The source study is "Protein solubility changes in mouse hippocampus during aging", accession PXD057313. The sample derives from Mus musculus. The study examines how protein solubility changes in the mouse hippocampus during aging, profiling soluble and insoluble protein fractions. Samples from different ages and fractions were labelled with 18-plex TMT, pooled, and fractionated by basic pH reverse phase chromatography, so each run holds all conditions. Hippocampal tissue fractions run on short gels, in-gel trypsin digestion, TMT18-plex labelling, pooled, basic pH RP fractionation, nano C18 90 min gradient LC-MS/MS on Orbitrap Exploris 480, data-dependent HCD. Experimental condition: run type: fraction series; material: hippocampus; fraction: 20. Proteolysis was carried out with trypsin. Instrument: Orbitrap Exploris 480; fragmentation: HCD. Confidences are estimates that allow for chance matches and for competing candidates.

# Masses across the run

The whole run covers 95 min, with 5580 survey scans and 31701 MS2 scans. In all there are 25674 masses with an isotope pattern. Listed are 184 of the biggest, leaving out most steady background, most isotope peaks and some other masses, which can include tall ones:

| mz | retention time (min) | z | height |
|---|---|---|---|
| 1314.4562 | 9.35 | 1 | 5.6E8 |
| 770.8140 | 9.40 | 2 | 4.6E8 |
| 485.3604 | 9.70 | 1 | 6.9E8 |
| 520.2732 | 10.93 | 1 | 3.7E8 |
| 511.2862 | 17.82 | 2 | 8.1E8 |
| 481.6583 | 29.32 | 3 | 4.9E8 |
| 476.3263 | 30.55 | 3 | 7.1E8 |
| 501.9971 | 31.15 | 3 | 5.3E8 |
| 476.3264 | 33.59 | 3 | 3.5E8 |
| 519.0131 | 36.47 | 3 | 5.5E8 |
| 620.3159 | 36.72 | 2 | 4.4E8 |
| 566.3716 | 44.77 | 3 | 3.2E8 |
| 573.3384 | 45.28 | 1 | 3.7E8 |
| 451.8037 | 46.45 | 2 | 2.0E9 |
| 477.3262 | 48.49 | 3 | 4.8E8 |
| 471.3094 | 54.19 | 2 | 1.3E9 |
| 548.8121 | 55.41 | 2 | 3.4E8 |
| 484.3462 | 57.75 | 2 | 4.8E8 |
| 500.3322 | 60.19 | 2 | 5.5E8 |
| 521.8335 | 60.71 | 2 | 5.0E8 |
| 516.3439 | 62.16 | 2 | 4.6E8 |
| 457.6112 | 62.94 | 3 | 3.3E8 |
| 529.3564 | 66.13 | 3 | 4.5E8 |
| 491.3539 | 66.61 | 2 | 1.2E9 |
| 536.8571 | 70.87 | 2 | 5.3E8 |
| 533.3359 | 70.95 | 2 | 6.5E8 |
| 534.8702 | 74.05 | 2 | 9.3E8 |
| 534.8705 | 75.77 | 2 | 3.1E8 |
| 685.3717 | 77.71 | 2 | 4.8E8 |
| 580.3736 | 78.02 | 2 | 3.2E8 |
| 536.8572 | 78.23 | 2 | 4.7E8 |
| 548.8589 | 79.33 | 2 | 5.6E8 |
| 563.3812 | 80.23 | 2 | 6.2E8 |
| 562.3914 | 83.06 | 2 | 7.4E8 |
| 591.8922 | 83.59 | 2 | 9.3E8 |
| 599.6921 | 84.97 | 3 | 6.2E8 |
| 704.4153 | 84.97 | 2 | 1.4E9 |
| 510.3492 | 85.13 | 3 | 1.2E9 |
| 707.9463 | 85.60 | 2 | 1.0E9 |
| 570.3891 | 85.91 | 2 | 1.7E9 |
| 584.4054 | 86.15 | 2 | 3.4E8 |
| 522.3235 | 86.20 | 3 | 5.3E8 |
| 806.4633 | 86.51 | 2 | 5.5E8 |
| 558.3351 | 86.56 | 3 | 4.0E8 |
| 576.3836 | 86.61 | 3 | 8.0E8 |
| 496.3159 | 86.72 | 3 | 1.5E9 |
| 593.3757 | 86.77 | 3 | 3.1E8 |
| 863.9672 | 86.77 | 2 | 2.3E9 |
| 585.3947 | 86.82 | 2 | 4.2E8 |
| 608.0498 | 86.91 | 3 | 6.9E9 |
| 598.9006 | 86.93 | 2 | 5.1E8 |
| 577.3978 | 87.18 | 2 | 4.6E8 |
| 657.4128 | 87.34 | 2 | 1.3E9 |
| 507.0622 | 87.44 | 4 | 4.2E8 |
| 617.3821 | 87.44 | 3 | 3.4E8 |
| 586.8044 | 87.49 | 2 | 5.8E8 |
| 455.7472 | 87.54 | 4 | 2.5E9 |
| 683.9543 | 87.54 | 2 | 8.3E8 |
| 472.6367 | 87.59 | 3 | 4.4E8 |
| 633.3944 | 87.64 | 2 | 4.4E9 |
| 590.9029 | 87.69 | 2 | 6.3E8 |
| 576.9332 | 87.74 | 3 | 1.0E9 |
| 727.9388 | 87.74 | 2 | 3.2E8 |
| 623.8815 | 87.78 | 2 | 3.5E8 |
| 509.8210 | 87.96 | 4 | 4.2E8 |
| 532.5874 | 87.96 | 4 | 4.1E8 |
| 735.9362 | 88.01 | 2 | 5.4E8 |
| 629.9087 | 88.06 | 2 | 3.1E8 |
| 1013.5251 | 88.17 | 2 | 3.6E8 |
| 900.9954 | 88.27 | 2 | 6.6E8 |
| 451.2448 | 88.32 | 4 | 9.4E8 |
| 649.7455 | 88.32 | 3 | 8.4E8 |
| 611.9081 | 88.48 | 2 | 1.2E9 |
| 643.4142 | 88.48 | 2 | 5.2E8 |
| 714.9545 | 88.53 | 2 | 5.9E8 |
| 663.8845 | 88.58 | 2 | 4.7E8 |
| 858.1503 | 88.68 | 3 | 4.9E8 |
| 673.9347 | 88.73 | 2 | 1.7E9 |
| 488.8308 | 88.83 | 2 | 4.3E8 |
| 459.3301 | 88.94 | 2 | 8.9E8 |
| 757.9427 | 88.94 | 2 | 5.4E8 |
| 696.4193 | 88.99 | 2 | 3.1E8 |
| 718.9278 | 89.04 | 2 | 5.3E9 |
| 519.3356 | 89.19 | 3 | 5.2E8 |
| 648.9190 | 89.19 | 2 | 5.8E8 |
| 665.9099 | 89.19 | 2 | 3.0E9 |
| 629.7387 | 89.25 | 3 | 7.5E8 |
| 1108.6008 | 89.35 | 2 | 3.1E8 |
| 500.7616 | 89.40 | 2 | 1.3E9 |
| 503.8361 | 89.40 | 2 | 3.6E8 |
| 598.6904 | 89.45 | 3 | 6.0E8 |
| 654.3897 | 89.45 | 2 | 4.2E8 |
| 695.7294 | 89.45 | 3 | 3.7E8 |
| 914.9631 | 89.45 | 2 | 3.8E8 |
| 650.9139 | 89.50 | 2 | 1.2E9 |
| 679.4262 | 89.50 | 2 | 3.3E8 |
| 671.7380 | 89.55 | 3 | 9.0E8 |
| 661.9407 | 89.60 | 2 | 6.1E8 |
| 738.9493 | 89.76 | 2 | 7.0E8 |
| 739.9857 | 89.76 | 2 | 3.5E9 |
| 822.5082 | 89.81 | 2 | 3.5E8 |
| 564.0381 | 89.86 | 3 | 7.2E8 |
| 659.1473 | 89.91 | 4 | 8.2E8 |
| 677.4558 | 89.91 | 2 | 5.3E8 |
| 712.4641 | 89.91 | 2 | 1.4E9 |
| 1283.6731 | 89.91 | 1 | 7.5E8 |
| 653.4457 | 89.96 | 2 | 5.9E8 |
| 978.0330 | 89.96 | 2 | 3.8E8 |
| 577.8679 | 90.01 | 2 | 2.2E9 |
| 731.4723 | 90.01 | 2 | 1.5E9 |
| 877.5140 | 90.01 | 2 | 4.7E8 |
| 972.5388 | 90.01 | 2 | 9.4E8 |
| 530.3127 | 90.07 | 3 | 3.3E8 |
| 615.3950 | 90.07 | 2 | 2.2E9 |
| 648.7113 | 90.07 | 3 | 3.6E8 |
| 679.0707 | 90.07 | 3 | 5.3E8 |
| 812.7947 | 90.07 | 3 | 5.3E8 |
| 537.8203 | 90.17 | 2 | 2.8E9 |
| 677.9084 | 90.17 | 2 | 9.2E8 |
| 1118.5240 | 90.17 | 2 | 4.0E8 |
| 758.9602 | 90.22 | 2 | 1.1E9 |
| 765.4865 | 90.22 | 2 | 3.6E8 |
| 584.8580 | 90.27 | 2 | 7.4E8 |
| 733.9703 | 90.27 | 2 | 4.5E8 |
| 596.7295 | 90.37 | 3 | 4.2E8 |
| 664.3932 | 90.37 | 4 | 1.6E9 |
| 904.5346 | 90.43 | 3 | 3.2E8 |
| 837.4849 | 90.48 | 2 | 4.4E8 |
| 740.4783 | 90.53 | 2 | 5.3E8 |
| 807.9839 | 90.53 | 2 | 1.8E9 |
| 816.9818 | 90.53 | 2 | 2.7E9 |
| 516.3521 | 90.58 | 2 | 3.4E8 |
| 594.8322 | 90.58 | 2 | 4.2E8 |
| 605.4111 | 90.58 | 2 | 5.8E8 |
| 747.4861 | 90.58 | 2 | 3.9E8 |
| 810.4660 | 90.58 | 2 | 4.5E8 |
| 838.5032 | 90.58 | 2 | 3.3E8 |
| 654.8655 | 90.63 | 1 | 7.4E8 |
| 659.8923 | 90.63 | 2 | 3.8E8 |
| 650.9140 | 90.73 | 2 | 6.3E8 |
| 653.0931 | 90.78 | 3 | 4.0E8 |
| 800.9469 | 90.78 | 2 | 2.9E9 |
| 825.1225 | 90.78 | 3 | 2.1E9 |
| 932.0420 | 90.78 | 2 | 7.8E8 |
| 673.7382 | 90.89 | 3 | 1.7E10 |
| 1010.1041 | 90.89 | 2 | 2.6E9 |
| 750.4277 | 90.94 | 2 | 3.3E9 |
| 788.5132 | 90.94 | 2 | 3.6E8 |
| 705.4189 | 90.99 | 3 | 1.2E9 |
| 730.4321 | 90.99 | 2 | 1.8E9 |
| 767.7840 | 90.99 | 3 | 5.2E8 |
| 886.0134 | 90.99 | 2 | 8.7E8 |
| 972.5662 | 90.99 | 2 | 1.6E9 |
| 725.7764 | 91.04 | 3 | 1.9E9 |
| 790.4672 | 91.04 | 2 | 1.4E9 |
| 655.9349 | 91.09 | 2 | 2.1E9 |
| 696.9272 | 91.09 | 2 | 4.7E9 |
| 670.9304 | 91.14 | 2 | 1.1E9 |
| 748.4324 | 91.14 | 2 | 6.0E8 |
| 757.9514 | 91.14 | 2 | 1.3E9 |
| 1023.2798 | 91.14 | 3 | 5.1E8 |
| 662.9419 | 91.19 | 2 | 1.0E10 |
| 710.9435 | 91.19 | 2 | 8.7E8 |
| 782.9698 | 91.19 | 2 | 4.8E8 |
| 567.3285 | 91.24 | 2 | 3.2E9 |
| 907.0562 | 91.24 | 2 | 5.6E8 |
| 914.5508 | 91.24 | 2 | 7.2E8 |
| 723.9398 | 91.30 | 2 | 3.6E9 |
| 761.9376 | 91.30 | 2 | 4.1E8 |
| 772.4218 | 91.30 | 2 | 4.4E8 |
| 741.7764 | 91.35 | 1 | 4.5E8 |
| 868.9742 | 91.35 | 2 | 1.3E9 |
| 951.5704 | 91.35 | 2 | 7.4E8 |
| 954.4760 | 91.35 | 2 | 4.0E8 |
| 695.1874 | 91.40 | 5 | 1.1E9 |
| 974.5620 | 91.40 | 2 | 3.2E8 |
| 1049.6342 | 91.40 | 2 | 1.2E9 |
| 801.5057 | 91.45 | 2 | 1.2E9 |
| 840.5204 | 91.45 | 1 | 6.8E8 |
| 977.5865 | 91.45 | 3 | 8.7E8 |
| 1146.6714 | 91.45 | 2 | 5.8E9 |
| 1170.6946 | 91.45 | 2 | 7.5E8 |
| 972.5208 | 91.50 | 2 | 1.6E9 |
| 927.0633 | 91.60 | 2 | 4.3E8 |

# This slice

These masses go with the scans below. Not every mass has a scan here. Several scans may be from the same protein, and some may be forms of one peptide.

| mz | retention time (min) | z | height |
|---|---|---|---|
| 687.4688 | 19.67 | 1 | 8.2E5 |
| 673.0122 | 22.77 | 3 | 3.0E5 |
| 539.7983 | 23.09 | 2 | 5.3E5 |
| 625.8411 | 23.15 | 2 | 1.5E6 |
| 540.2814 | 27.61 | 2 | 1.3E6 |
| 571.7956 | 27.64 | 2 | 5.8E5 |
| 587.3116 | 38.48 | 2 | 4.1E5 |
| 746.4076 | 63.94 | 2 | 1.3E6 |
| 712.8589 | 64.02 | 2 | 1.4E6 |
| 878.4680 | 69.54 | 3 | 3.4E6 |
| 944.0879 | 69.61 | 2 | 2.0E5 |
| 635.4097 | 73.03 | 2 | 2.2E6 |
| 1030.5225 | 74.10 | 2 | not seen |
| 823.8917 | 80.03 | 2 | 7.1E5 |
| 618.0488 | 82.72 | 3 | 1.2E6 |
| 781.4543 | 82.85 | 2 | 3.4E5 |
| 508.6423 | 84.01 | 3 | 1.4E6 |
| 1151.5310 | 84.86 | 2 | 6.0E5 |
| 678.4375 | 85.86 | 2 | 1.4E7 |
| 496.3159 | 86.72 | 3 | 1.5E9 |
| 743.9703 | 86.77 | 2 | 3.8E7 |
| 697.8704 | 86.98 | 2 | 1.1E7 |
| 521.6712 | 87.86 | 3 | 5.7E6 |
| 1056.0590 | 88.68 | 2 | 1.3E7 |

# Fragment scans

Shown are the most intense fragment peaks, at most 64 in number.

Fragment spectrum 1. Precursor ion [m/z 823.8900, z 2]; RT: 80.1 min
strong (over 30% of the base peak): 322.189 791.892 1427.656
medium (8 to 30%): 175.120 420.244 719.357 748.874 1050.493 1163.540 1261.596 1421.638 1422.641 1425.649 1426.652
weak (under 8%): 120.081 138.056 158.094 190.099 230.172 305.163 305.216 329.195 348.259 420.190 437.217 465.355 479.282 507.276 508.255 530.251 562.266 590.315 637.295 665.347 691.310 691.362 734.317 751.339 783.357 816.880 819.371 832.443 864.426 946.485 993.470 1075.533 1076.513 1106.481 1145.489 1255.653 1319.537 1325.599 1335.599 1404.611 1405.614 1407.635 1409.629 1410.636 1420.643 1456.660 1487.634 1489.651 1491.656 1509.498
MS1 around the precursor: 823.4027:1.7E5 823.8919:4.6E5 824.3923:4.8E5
Proposed peptide: (+304.21)-DSM(+15.99)EINEADFR (99%)
From: Brefeldin A-inhibited guanine nucleotide-exchange protein 3 (Arfgef3, Q3UGY8)
Peak assignments: 175.12 (y1) | 322.19 (y2) | 437.22 (y3) | 508.26 (y4) | 637.30 (y5) | 751.34 (y6) | 864.43 (y7) | 993.47 (y8) | 420.24 (b1) | 507.28 (b2) | 783.36 (b4) | 1325.60 (b9) | 158.09 (y1-NH3) | 305.16 (y2-NH3) | 420.19 (y3-NH3) | 734.32 (y6-NH3) | 1076.51 (y9-CH4SO) | 1163.54 (y10-CH4SO) | 590.32 (b3-CH4SO) | 719.36 (b4-CH4SO) | 832.44 (b5-CH4SO) | 946.49 (b6-CH4SO) | 1075.53 (b7-CH4SO) | 1261.60 (b9-CH4SO) | 479.28 (a2) | 791.89 (prec-CH4SO 2+) | 120.08 (immonium F) | 305.22 (whole tag)

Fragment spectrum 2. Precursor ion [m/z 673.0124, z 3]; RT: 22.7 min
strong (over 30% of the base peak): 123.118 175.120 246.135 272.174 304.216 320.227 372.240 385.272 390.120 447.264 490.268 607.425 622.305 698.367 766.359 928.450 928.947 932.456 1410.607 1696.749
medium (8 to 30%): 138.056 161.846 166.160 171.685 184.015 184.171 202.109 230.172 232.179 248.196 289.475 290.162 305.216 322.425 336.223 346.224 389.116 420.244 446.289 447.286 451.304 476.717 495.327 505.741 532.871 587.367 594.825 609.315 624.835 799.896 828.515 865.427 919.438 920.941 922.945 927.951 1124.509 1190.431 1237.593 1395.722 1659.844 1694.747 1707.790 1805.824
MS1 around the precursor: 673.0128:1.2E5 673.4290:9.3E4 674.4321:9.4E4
Proposed peptide: (+304.21)-DSDSGVGSDNGDK(+304.21)R (99%)
From: Leucine-rich repeat and calponin homology domain-containing protein 1 (Lrch1, P62046)
Peak assignments: 175.12 (y1) | 607.43 (y2) | 304.22 (y2 2+) | 447.26 (y5 2+) | 1395.72 (y11) | 698.37 (y11 2+) | 420.24 (b1) | 622.31 (b3) | 766.36 (b5) | 865.43 (b6) | 1124.51 (b9) | 1410.61 (b12) | 305.22 (whole tag)

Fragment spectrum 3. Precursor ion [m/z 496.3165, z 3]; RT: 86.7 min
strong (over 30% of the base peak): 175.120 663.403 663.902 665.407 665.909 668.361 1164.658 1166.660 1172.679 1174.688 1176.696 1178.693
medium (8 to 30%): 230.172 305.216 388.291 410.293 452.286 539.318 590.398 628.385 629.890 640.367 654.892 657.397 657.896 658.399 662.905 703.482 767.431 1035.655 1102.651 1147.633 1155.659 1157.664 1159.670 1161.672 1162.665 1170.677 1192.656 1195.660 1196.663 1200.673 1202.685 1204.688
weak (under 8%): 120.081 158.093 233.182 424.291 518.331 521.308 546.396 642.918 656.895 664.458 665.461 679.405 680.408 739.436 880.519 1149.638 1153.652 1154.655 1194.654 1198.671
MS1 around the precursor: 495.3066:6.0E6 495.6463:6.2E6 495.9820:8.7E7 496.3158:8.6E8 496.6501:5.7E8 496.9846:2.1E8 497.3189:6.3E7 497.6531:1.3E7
Proposed peptide: (+304.21)-FSEVLK(+304.21)R (99%)
From: Creatine kinase B-type (Ckb, Q04447)
Peak assignments: 175.12 (y1) | 410.29 (y4 2+) | 1035.66 (y6) | 518.33 (y6 2+) | 452.29 (b1) | 539.32 (b2) | 668.36 (b3) | 767.43 (b4) | 880.52 (b5) | 158.09 (y1-NH3) | 590.40 (y2-NH3) | 703.48 (y3-NH3) | 521.31 (b2-H2O) | 424.29 (a1) | 640.37 (a3) | 739.44 (a4) | 120.08 (immonium F) | 305.22 (whole tag)

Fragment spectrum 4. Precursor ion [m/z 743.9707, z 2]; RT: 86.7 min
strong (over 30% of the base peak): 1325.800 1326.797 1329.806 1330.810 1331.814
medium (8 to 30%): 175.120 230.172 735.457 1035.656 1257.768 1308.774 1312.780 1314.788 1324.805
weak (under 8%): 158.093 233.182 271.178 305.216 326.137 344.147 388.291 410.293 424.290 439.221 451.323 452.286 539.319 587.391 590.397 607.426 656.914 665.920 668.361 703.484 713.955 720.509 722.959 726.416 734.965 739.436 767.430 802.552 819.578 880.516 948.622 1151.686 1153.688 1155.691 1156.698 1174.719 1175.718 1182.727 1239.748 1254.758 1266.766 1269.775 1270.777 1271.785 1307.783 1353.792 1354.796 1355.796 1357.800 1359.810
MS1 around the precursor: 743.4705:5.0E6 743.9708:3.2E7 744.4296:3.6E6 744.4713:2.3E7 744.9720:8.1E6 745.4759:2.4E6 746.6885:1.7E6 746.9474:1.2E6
Same neutral mass as scan 3, at another charge and at about the same time. The peaks in common include that scan's b1, b2, b3, b4, b5, y1, y4 2+ and y6.
Proposed peptide: (+304.21)-FSEVLK(+304.21)R (99%)
From: Creatine kinase B-type (Ckb, Q04447)
Peak assignments: 175.12 (y1) | 607.43 (y2) | 720.51 (y3) | 819.58 (y4) | 410.29 (y4 2+) | 948.62 (y5) | 1035.66 (y6) | 452.29 (b1) | 539.32 (b2) | 668.36 (b3) | 767.43 (b4) | 880.52 (b5) | 656.91 (b6 2+) | 158.09 (y1-NH3) | 590.40 (y2-NH3) | 703.48 (y3-NH3) | 802.55 (y4-NH3) | 424.29 (a1) | 739.44 (a4) | 734.97 (prec-H2O 2+) | 735.46 (prec-NH3 2+) | 305.22 (whole tag)

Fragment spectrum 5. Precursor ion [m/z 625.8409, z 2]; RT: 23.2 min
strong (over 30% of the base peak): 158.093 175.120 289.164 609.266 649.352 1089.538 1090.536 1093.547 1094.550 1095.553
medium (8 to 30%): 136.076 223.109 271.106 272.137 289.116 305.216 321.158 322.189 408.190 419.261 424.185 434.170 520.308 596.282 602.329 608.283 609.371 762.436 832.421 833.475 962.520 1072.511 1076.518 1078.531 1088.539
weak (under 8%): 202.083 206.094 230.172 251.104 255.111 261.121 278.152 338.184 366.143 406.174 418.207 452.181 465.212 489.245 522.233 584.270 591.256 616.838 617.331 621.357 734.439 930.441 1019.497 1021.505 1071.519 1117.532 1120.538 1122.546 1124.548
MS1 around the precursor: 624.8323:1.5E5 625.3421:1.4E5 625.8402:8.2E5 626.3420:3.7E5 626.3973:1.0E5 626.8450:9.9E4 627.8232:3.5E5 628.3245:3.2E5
Proposed peptide: (+304.21)-NTELAENR (99%)
From: Protein TANC1 (Tanc1, Q0VGY8)
Peak assignments: 175.12 (y1) | 289.16 (y2) | 418.21 (y3) | 489.25 (y4) | 602.33 (y5) | 832.42 (y7) | 419.26 (b1) | 520.31 (b2) | 649.35 (b3) | 762.44 (b4) | 833.48 (b5) | 962.52 (b6) | 158.09 (y1-NH3) | 272.14 (y2-NH3) | 621.36 (a3) | 734.44 (a4) | 616.84 (prec-H2O 2+) | 617.33 (prec-NH3 2+) | 305.22 (whole tag)

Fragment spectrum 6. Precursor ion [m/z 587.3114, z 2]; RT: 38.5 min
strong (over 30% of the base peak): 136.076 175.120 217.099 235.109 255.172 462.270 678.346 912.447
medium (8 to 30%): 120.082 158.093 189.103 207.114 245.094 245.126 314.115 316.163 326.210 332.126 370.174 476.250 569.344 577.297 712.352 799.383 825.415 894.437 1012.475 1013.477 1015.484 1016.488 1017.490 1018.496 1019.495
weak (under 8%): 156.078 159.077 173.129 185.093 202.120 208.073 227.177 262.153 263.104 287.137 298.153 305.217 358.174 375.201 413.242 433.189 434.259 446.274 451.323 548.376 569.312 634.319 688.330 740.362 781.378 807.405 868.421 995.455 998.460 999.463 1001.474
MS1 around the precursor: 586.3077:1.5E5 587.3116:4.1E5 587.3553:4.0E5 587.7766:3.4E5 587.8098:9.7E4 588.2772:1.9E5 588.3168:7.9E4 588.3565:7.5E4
Proposed peptide: (+304.21)-EYDSISR (99%)
From: Alpha-soluble NSF attachment protein (Napa, Q9DB05)
Peak assignments: 175.12 (y1) | 262.15 (y2) | 462.27 (y4) | 577.30 (y5) | 740.36 (y6) | 434.26 (b1) | 712.35 (b3) | 799.38 (b4) | 158.09 (y1-NH3) | 245.13 (y2-NH3) | 781.38 (b4-H2O) | 136.08 (immonium Y) | 305.22 (whole tag)

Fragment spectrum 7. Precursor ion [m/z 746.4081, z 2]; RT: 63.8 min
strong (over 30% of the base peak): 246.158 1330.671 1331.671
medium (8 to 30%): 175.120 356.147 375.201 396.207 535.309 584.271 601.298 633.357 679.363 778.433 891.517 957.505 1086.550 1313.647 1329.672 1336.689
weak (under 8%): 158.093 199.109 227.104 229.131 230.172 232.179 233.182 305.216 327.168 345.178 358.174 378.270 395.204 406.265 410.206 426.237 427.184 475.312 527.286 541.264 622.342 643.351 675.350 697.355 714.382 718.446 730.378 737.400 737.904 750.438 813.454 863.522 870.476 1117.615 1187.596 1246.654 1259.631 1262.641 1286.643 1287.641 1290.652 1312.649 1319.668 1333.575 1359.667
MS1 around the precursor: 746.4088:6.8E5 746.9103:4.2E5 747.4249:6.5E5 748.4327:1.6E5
Proposed peptide: (+304.21)-TESGVLPEEAR (99%)
From: ATP-dependent RNA helicase DDX24 (Ddx24, Q9ESV0)
Peak assignments: 175.12 (y1) | 246.16 (y2) | 375.20 (y3) | 601.30 (y5) | 714.38 (y6) | 813.45 (y7) | 870.48 (y8) | 957.51 (y9) | 1086.55 (y10) | 406.27 (b1) | 535.31 (b2) | 622.34 (b3) | 679.36 (b4) | 778.43 (b5) | 891.52 (b6) | 1117.62 (b8) | 1246.65 (b9) | 158.09 (y1-NH3) | 229.13 (y2-NH3) | 358.17 (y3-NH3) | 584.27 (y5-NH3) | 697.36 (y6-NH3) | 378.27 (a1) | 750.44 (a5) | 863.52 (a6) | 737.40 (prec-H2O 2+) | 199.11 (int PE-CO) | 227.10 (int PE) | 356.15 (int PEE) | 427.18 (int PEEA) | 305.22 (whole tag) | 737.90 (prec-H2O 2+ isotope)

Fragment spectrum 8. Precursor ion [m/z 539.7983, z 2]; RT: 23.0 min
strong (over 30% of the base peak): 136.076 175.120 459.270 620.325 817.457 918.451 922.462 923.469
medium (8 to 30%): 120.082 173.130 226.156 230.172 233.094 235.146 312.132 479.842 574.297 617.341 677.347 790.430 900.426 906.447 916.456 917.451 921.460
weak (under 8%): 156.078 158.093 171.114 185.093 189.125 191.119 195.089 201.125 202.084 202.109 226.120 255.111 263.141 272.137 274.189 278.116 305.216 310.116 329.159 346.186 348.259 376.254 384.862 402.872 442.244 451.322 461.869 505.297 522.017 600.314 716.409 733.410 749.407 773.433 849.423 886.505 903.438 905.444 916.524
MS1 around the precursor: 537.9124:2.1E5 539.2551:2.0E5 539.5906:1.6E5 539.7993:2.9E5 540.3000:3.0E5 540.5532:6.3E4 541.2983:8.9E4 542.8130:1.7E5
Proposed peptide: (+304.21)-AEDLGNR (99%)
From: Focadhesin (Focad, A2AKG8)
Peak assignments: 175.12 (y1) | 346.19 (y3) | 459.27 (y4) | 574.30 (y5) | 376.25 (b1) | 505.30 (b2) | 620.33 (b3) | 733.41 (b4) | 790.43 (b5) | 158.09 (y1-NH3) | 272.14 (y2-NH3) | 329.16 (y3-NH3) | 442.24 (y4-NH3) | 348.26 (a1) | 305.22 (whole tag)

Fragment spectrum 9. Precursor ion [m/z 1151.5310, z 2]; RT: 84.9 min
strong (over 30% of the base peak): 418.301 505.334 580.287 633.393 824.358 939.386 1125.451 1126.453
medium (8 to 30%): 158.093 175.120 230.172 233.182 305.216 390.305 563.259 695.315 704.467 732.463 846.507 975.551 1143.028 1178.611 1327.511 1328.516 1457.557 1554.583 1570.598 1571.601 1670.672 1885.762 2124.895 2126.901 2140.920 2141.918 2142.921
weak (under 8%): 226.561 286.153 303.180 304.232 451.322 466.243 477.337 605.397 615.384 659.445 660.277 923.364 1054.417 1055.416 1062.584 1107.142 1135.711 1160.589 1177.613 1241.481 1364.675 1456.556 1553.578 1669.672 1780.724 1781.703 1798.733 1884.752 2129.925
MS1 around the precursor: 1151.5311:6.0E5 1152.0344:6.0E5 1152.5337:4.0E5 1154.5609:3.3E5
Proposed peptide: (+304.21)-LSQVNESDADDEDNYGAR (99%)
From: Protocadherin Fat 4 (Fat4, Q2PZL6)
Peak assignments: 175.12 (y1) | 303.18 (y3) | 466.24 (y4) | 580.29 (y5) | 695.32 (y6) | 824.36 (y7) | 939.39 (y8) | 1054.42 (y9) | 1125.45 (y10) | 1327.51 (y12) | 1456.56 (y13) | 1570.60 (y14) | 1669.67 (y15) | 1884.75 (y17) | 418.30 (b1) | 505.33 (b2) | 633.39 (b3) | 732.46 (b4) | 846.51 (b5) | 975.55 (b6) | 1062.58 (b7) | 1177.61 (b8) | 158.09 (y1-NH3) | 286.15 (y3-NH3) | 563.26 (y5-NH3) | 1553.58 (y14-NH3) | 615.38 (b3-H2O) | 1160.59 (b8-NH3) | 390.31 (a1) | 477.34 (a2) | 605.40 (a3) | 704.47 (a4) | 305.22 (whole tag) | 1055.42 (y9 isotope) | 1126.45 (y10 isotope) | 1178.61 (b8 isotope) | 1328.52 (y12 isotope) | 1457.56 (y13 isotope)

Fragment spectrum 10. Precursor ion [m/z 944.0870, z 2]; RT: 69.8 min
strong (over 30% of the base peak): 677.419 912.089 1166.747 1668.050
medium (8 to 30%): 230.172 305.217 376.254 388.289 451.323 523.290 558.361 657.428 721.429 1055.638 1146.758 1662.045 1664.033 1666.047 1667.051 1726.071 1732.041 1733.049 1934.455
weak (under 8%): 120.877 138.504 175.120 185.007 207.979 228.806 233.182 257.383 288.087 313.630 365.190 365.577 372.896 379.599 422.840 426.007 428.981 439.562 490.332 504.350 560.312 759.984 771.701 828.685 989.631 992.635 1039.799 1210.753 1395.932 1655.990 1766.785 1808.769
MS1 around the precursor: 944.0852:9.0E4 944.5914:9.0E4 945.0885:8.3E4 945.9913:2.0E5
Proposed peptide: (+304.21)-AM(+15.99)VVGK(+304.21)PEK(+304.21) (98%)
From: Haloacid dehalogenase-like hydrolase domain-containing protein 2 (Hdhd2, Q3UGR5)
Peak assignments: 451.32 (y1) | 677.42 (y3) | 1166.75 (y5) | 376.25 (b1) | 523.29 (b2) | 721.43 (b4) | 1210.75 (b6) | 558.36 (b3-CH4SO) | 657.43 (b4-CH4SO) | 1146.76 (b6-CH4SO) | 912.09 (prec-CH4SO 2+) | 305.22 (whole tag)

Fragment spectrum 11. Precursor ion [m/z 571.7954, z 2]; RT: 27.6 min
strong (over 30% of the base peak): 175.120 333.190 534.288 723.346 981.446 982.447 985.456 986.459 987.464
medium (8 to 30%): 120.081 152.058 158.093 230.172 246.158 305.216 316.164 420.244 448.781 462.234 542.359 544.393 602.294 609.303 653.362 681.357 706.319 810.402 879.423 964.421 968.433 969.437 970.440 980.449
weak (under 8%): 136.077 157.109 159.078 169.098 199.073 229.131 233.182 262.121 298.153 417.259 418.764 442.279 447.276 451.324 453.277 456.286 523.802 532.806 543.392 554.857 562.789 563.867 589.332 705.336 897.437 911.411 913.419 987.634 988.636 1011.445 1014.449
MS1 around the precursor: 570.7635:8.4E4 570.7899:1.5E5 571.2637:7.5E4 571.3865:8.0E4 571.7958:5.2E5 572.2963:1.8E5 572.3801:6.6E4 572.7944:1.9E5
Proposed peptide: (+304.21)-DNFESAR (99%)
From: Reelin (Reln, Q60841)
Peak assignments: 175.12 (y1) | 246.16 (y2) | 333.19 (y3) | 462.23 (y4) | 609.30 (y5) | 723.35 (y6) | 420.24 (b1) | 534.29 (b2) | 681.36 (b3) | 810.40 (b4) | 897.44 (b5) | 157.11 (y1-H2O) | 158.09 (y1-NH3) | 229.13 (y2-NH3) | 316.16 (y3-NH3) | 705.34 (y6-H2O) | 706.32 (y6-NH3) | 879.42 (b5-H2O) | 653.36 (a3) | 562.79 (prec-H2O 2+) | 120.08 (immonium F) | 305.22 (whole tag)

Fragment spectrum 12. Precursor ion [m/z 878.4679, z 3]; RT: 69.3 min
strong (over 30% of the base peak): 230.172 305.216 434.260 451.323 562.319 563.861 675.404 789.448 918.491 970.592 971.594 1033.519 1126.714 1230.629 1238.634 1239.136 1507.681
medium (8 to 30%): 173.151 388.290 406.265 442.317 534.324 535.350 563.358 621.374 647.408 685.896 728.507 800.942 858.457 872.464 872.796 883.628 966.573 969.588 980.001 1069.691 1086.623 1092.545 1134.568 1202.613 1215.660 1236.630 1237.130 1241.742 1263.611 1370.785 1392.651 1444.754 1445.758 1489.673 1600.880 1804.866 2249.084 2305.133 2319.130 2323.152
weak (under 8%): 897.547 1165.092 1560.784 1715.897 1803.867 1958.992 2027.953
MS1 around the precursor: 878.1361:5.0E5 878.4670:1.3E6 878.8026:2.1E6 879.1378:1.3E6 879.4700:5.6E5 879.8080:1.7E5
Proposed peptide: (+304.21)-EQINEDTEEDGGEK(+304.21)K(+304.21) (99%)
From: High mobility group nucleosome-binding domain-containing protein 5 (Hmgn5, Q9JL35)
Peak assignments: 451.32 (y1) | 883.63 (y2) | 442.32 (y2 2+) | 1069.69 (y4) | 535.35 (y4 2+) | 1126.71 (y5) | 563.86 (y5 2+) | 1241.74 (y6) | 621.37 (y6 2+) | 1370.79 (y7) | 685.90 (y7 2+) | 1600.88 (y9) | 800.94 (y9 2+) | 1715.90 (y10) | 858.46 (y10 2+) | 1958.99 (y12) | 980.00 (y12 2+) | 434.26 (b1) | 562.32 (b2) | 675.40 (b3) | 789.45 (b4) | 918.49 (b5) | 1033.52 (b6) | 1134.57 (b7) | 1263.61 (b8) | 1392.65 (b9) | 1507.68 (b10) | 1489.67 (b10-H2O) | 406.27 (a1) | 534.32 (a2) | 647.41 (a3) | 872.46 (prec-H2O 3+) | 872.80 (prec-NH3 3+) | 305.22 (whole tag)

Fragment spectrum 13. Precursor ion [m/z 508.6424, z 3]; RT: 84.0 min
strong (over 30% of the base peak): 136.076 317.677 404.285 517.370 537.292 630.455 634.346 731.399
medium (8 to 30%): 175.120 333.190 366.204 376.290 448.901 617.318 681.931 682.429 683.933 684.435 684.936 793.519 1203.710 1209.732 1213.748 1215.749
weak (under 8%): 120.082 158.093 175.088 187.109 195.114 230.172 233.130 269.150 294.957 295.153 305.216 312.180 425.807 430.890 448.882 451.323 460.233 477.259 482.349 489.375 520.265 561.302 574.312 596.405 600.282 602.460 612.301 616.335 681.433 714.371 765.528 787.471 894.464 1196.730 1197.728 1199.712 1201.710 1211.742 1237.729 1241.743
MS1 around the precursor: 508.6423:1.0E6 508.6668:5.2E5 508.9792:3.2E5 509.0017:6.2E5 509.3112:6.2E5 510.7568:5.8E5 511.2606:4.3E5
Proposed peptide: (+304.21)-VLLYPPPQHR (99%)
From: Brefeldin A-inhibited guanine nucleotide-exchange protein 3 (Arfgef3, Q3UGY8)
Peak assignments: 175.12 (y1) | 312.18 (y2) | 537.29 (y4) | 269.15 (y4 2+) | 634.35 (y5) | 317.68 (y5 2+) | 731.40 (y6) | 366.20 (y6 2+) | 894.46 (y7) | 404.29 (b1) | 517.37 (b2) | 630.46 (b3) | 793.52 (b4) | 158.09 (y1-NH3) | 295.15 (y2-NH3) | 520.27 (y4-NH3) | 617.32 (y5-NH3) | 714.37 (y6-NH3) | 376.29 (a1) | 489.38 (a2) | 602.46 (a3) | 765.53 (a4) | 195.11 (int PP) | 460.23 (int PPQH) | 136.08 (immonium Y) | 305.22 (whole tag)

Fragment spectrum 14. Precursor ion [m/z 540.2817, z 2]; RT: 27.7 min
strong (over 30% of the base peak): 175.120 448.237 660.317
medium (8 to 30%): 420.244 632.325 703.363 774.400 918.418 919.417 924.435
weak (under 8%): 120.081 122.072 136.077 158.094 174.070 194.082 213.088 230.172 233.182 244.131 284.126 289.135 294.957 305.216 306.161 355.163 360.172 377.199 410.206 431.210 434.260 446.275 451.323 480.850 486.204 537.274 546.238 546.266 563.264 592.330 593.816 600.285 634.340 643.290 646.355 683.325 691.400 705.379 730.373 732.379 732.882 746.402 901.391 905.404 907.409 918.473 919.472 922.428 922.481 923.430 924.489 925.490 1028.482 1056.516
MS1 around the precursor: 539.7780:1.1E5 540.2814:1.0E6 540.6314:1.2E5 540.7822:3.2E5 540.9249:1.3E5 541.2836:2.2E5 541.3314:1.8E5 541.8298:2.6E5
Proposed peptide: (+304.21)-DPDAAMR (99%)
From: SLIT-ROBO Rho GTPase-activating protein 3 (Srgap3, Q812A2)
Peak assignments: 175.12 (y1) | 306.16 (y2) | 377.20 (y3) | 448.24 (y4) | 563.26 (y5) | 660.32 (y6) | 420.24 (b1) | 632.33 (b3) | 703.36 (b4) | 774.40 (b5) | 158.09 (y1-NH3) | 289.14 (y2-NH3) | 360.17 (y3-NH3) | 431.21 (y4-NH3) | 546.24 (y5-NH3) | 643.29 (y6-NH3) | 746.40 (a5) | 213.09 (int PD) | 284.13 (int PDA) | 355.16 (int PDAA) | 486.20 (int PDAAM) | 305.22 (whole tag)

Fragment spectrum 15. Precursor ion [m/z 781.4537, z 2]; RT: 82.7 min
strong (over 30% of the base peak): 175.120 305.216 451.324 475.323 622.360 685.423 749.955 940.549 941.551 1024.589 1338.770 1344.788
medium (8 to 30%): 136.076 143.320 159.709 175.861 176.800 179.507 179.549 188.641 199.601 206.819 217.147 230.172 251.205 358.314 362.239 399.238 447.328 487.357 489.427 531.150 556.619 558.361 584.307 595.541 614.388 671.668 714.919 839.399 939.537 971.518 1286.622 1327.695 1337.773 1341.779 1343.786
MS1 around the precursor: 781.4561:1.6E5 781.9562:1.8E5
Proposed peptide: (+304.21)-GLM(+15.99)PGTAYK(+304.21) (99%)
From: Neuronal cell adhesion molecule (Nrcam, Q810U4)
Peak assignments: 451.32 (y1) | 614.39 (y2) | 685.42 (y3) | 940.55 (y6) | 362.24 (b1) | 475.32 (b2) | 622.36 (b3) | 558.36 (b3-CH4SO) | 447.33 (a2) | 136.08 (immonium Y) | 305.22 (whole tag) | 941.55 (y6 isotope)

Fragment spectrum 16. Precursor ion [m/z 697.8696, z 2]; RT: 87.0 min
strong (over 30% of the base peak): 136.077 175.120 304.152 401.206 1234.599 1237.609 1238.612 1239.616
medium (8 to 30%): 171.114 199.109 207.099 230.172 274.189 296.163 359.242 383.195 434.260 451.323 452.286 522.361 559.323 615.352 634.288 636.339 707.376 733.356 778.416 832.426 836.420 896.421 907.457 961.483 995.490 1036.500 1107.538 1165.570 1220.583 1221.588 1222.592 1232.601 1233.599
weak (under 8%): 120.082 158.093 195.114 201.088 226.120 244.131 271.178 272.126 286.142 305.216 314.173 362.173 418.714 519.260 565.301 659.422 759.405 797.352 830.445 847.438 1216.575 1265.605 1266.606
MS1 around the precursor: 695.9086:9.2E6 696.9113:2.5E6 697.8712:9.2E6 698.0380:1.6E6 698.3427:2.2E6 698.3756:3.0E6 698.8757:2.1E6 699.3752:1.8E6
Proposed peptide: (+304.21)-EMAAEAEALR (99%)
From: Bis(5'-adenosyl)-triphosphatase (Fhit, O89106)
Peak assignments: 175.12 (y1) | 359.24 (y3) | 559.32 (y5) | 759.41 (y7) | 830.45 (y8) | 961.48 (y9) | 434.26 (b1) | 565.30 (b2) | 636.34 (b3) | 707.38 (b4) | 836.42 (b5) | 907.46 (b6) | 1036.50 (b7) | 1107.54 (b8) | 158.09 (y1-NH3) | 271.18 (y2-NH3) | 272.13 (int AAE) | 296.16 (int EAL-H2O) | 314.17 (int EAL) | 305.22 (whole tag)

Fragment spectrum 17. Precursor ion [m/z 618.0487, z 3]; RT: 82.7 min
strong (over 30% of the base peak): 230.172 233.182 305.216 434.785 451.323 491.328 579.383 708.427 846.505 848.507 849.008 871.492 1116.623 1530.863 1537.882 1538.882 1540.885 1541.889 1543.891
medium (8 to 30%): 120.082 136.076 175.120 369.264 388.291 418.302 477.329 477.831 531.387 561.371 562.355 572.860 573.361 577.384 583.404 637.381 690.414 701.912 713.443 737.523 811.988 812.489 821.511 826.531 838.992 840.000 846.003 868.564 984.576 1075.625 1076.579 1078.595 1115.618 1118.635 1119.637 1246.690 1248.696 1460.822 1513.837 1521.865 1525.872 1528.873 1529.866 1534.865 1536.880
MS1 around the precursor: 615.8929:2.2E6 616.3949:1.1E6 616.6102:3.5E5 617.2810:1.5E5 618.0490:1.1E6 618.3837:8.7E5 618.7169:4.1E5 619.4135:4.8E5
Proposed peptide: (+304.21)-K(+304.21)MIYEQK(+304.21) (99%)
From: Ubiquitin carboxyl-terminal hydrolase isozyme L5 (Uchl5, Q9WUP7)
Peak assignments: 451.32 (y1) | 579.38 (y2) | 708.43 (y3) | 871.49 (y4) | 984.58 (y5) | 1115.62 (y6) | 737.52 (b1) | 369.26 (b1 2+) | 868.56 (b2) | 434.79 (b2 2+) | 491.33 (b3 2+) | 572.86 (b4 2+) | 637.38 (b5 2+) | 561.37 (y2-H2O) | 562.36 (y2-NH3) | 690.41 (y3-H2O) | 136.08 (immonium Y) | 305.22 (whole tag) | 573.36 (b4 2+ isotope) | 1116.62 (y6 isotope)

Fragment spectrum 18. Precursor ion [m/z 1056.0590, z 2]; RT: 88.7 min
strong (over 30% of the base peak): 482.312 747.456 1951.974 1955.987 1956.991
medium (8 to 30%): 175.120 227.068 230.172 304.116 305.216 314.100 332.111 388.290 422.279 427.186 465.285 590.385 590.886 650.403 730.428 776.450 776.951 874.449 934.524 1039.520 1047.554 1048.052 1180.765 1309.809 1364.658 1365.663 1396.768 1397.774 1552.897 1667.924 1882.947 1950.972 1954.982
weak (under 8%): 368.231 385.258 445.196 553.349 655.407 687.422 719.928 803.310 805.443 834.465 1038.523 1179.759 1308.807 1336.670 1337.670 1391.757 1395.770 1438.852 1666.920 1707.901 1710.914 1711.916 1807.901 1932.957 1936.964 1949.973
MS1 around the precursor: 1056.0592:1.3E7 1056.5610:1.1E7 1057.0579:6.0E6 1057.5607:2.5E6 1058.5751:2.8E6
Proposed peptide: (+42.01)-SDSLDNEEK(+304.21)PPAPPLR (99%)
From: Serine/threonine-protein kinase PAK 3 (Pak3, Q61036)
Peak assignments: 175.12 (y1) | 385.26 (y3) | 482.31 (y4) | 553.35 (y5) | 650.40 (y6) | 747.46 (y7) | 1179.76 (y8) | 590.39 (y8 2+) | 1308.81 (y9) | 776.45 (y11 2+) | 1666.92 (y12) | 332.11 (b3) | 445.20 (b4) | 803.31 (b7) | 1364.66 (b9) | 368.23 (y3-NH3) | 465.29 (y4-NH3) | 730.43 (y7-NH3) | 227.07 (b2-H2O) | 314.10 (b3-H2O) | 427.19 (b4-H2O) | 304.12 (a3) | 1336.67 (a9) | 805.44 (int NEEK(+304.21)) | 305.22 (whole tag) | 1180.77 (y8 isotope) | 1337.67 (a9 isotope) | 1365.66 (b9 isotope) | 1667.92 (y12 isotope)

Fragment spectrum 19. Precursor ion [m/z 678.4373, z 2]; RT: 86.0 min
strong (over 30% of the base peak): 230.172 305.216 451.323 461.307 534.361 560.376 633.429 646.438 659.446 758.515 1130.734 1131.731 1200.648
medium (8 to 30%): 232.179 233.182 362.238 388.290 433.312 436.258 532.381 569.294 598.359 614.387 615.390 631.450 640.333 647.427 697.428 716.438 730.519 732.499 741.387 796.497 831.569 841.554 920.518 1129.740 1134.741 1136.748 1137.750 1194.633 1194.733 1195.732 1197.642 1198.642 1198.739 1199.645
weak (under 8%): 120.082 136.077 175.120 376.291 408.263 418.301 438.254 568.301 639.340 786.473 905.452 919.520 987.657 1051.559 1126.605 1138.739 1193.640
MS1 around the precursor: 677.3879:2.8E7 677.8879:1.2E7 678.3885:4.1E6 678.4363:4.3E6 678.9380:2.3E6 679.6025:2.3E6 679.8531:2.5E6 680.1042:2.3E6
Proposed peptide: (+304.21)-GVVVVM(+15.99)K(+304.21) (99%)
From: Large ribosomal subunit protein eL28 (Rpl28, P41105)
Peak assignments: 451.32 (y1) | 598.36 (y2) | 697.43 (y3) | 796.50 (y4) | 362.24 (b1) | 461.31 (b2) | 560.38 (b3) | 659.45 (b4) | 758.52 (b5) | 534.36 (y2-CH4SO) | 633.43 (y3-CH4SO) | 732.50 (y4-CH4SO) | 831.57 (y5-CH4SO) | 841.55 (b6-CH4SO) | 433.31 (a2) | 532.38 (a3) | 631.45 (a4) | 730.52 (a5) | 646.44 (prec-CH4SO 2+) | 305.22 (whole tag)

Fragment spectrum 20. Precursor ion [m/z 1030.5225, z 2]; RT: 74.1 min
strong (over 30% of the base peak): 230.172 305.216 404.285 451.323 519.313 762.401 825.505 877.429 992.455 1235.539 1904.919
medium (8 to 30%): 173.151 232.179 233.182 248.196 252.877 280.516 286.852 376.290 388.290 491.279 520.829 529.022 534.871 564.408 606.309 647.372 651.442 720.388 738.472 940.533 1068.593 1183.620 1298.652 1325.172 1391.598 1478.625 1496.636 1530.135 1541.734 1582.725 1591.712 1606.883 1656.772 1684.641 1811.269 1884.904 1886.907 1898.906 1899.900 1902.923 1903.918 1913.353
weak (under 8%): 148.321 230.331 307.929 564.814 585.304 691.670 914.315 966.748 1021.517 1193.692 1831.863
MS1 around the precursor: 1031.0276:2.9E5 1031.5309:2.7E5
Proposed peptide: (+304.21)-VDQDDDQDSSSLK(+304.21) (99%)
From: RING finger protein 214 (Rnf214, Q8BFU3)
Peak assignments: 451.32 (y1) | 564.41 (y2) | 651.44 (y3) | 738.47 (y4) | 825.51 (y5) | 940.53 (y6) | 1068.59 (y7) | 1183.62 (y8) | 1298.65 (y9) | 1541.73 (y11) | 1656.77 (y12) | 404.29 (b1) | 519.31 (b2) | 647.37 (b3) | 762.40 (b4) | 877.43 (b5) | 992.46 (b6) | 1235.54 (b8) | 1496.64 (b11) | 1391.60 (b10-H2O) | 1478.63 (b11-H2O) | 1591.71 (b12-H2O) | 376.29 (a1) | 1021.52 (prec-H2O 2+) | 305.22 (whole tag)

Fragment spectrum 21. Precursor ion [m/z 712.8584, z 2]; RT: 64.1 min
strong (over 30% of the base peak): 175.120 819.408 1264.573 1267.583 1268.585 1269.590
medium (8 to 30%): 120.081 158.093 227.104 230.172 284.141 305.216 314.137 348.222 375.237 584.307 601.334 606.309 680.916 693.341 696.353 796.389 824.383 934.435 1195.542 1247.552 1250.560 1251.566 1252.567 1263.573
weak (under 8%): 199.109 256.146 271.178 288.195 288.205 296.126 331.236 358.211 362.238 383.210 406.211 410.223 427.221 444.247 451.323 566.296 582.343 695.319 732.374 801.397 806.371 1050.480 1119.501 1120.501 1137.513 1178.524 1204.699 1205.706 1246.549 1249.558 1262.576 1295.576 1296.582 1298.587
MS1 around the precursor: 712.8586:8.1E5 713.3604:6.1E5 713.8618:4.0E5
Proposed peptide: (+304.21)-GEDSMPESLR (99%)
From: UDP-glucose 4-epimerase (Gale, Q8R059)
Peak assignments: 175.12 (y1) | 288.21 (y2) | 375.24 (y3) | 601.33 (y5) | 732.37 (y6) | 819.41 (y7) | 934.44 (y8) | 362.24 (b1) | 606.31 (b3) | 693.34 (b4) | 824.38 (b5) | 1050.48 (b7) | 1137.51 (b8) | 158.09 (y1-NH3) | 271.18 (y2-NH3) | 358.21 (y3-NH3) | 584.31 (y5-NH3) | 801.40 (y7-H2O) | 806.37 (b5-H2O) | 1119.50 (b8-H2O) | 796.39 (a5) | 296.13 (int PES-H2O) | 314.14 (int PES) | 427.22 (int PESL) | 305.22 (whole tag)

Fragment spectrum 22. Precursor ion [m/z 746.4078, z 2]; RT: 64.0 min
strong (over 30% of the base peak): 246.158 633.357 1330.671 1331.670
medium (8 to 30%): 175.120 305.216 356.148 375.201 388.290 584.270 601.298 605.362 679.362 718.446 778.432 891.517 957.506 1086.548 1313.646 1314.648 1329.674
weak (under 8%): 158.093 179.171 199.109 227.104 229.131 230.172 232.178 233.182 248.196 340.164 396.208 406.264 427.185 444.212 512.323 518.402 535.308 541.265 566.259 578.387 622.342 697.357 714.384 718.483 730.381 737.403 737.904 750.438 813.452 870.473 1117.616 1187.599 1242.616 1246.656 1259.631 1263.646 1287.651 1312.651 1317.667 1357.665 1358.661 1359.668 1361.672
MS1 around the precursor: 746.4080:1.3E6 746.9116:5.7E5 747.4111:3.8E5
The same precursor as scan 7 and at about the same time. The peaks in common include scan 7's y2, y3, y5, y6, y7, y8, y9 and y10.
Proposed peptide: (+304.21)-TESGVLPEEAR (99%)
From: ATP-dependent RNA helicase DDX24 (Ddx24, Q9ESV0)
Peak assignments: 175.12 (y1) | 246.16 (y2) | 375.20 (y3) | 601.30 (y5) | 714.38 (y6) | 813.45 (y7) | 870.47 (y8) | 957.51 (y9) | 1086.55 (y10) | 406.26 (b1) | 535.31 (b2) | 622.34 (b3) | 679.36 (b4) | 778.43 (b5) | 891.52 (b6) | 1117.62 (b8) | 1246.66 (b9) | 158.09 (y1-NH3) | 229.13 (y2-NH3) | 584.27 (y5-NH3) | 697.36 (y6-NH3) | 750.44 (a5) | 737.40 (prec-H2O 2+) | 356.15 (int PEE) | 427.19 (int PEEA) | 305.22 (whole tag) | 737.90 (prec-H2O 2+ isotope)

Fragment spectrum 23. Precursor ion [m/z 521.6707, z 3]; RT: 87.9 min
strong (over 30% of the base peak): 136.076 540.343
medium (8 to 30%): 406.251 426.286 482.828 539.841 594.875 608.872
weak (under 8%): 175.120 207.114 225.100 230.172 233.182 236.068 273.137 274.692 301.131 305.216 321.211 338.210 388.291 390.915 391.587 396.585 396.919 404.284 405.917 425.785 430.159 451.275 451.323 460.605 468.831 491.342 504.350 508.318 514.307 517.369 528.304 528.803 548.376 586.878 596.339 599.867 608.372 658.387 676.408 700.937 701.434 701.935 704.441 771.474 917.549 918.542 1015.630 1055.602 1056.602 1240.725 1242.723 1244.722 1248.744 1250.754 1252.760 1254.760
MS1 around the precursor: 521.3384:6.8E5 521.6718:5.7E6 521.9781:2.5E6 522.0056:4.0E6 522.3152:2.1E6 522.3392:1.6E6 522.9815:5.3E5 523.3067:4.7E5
Proposed peptide: (+304.21)-VRDLLNPK(+304.21) (90%)
From: Kinesin-like protein KIF1C (Kif1c, O35071) (or a close relative)
Peak assignments: 451.32 (y1) | 548.38 (y2) | 274.69 (y2 2+) | 404.28 (b1) | 338.21 (b3 2+) | 1015.63 (b6) | 508.32 (b6 2+) | 658.39 (b3-NH3) | 771.47 (b4-NH3) | 305.22 (whole tag)

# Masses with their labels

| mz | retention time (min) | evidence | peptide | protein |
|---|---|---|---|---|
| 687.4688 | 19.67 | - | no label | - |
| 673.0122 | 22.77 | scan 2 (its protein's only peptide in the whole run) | (+304.21)-DSDSGVGSDNGDK(+304.21)R | Lrch1 (rests on one peptide) |
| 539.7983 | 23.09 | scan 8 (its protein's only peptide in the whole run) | (+304.21)-AEDLGNR | Focad (rests on one peptide) |
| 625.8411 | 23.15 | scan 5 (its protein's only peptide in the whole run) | (+304.21)-NTELAENR | Tanc1 (rests on one peptide) |
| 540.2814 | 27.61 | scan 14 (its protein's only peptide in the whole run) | (+304.21)-DPDAAMR | Srgap3 (rests on one peptide) |
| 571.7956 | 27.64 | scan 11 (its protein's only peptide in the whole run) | (+304.21)-DNFESAR | Reln (rests on one peptide) |
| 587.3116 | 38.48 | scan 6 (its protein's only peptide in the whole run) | (+304.21)-EYDSISR | Napa (rests on one peptide) |
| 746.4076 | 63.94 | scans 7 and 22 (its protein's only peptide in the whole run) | (+304.21)-TESGVLPEEAR | Ddx24 (rests on one peptide) |
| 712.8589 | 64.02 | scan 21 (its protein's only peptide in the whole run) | (+304.21)-GEDSMPESLR | Gale (rests on one peptide) |
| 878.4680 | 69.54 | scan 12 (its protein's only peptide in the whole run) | (+304.21)-EQINEDTEEDGGEK(+304.21)K(+304.21) | Hmgn5 (rests on one peptide) |
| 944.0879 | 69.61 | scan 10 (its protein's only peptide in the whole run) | (+304.21)-AM(+15.99)VVGK(+304.21)PEK(+304.21) | Hdhd2 (rests on one peptide) |
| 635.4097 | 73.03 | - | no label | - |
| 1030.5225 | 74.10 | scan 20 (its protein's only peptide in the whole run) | (+304.21)-VDQDDDQDSSSLK(+304.21) | Rnf214 (rests on one peptide) |
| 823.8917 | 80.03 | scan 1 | (+304.21)-DSM(+15.99)EINEADFR | Arfgef3 |
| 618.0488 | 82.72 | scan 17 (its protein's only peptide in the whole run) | (+304.21)-K(+304.21)MIYEQK(+304.21) | Uchl5 (rests on one peptide) |
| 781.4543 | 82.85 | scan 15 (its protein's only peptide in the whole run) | (+304.21)-GLM(+15.99)PGTAYK(+304.21) | Nrcam (rests on one peptide) |
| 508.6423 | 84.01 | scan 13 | (+304.21)-VLLYPPPQHR | Arfgef3 |
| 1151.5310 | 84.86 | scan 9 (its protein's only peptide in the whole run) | (+304.21)-LSQVNESDADDEDNYGAR | Fat4 (rests on one peptide) |
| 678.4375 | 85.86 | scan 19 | (+304.21)-GVVVVM(+15.99)K(+304.21) | Rpl28 |
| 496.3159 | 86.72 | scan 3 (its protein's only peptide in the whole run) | (+304.21)-FSEVLK(+304.21)R | Ckb (rests on one peptide) |
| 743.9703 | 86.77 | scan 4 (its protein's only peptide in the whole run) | (+304.21)-FSEVLK(+304.21)R | Ckb (rests on one peptide) |
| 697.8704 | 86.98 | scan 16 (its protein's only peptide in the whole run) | (+304.21)-EMAAEAEALR | Fhit (rests on one peptide) |
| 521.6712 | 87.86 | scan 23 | (+304.21)-VRDLLNPK(+304.21) | Kif1c (or a close relative) |
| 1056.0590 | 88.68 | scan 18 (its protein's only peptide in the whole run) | (+42.01)-SDSLDNEEK(+304.21)PPAPPLR | Pak3 (rests on one peptide) |

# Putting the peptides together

- Scans 1 and 13: 2 peptides of Brefeldin A-inhibited guanine nucleotide-exchange protein 3 (Arfgef3, Q3UGY8). These scans cover residues 350-359 and 470-480 of its 2170 residues.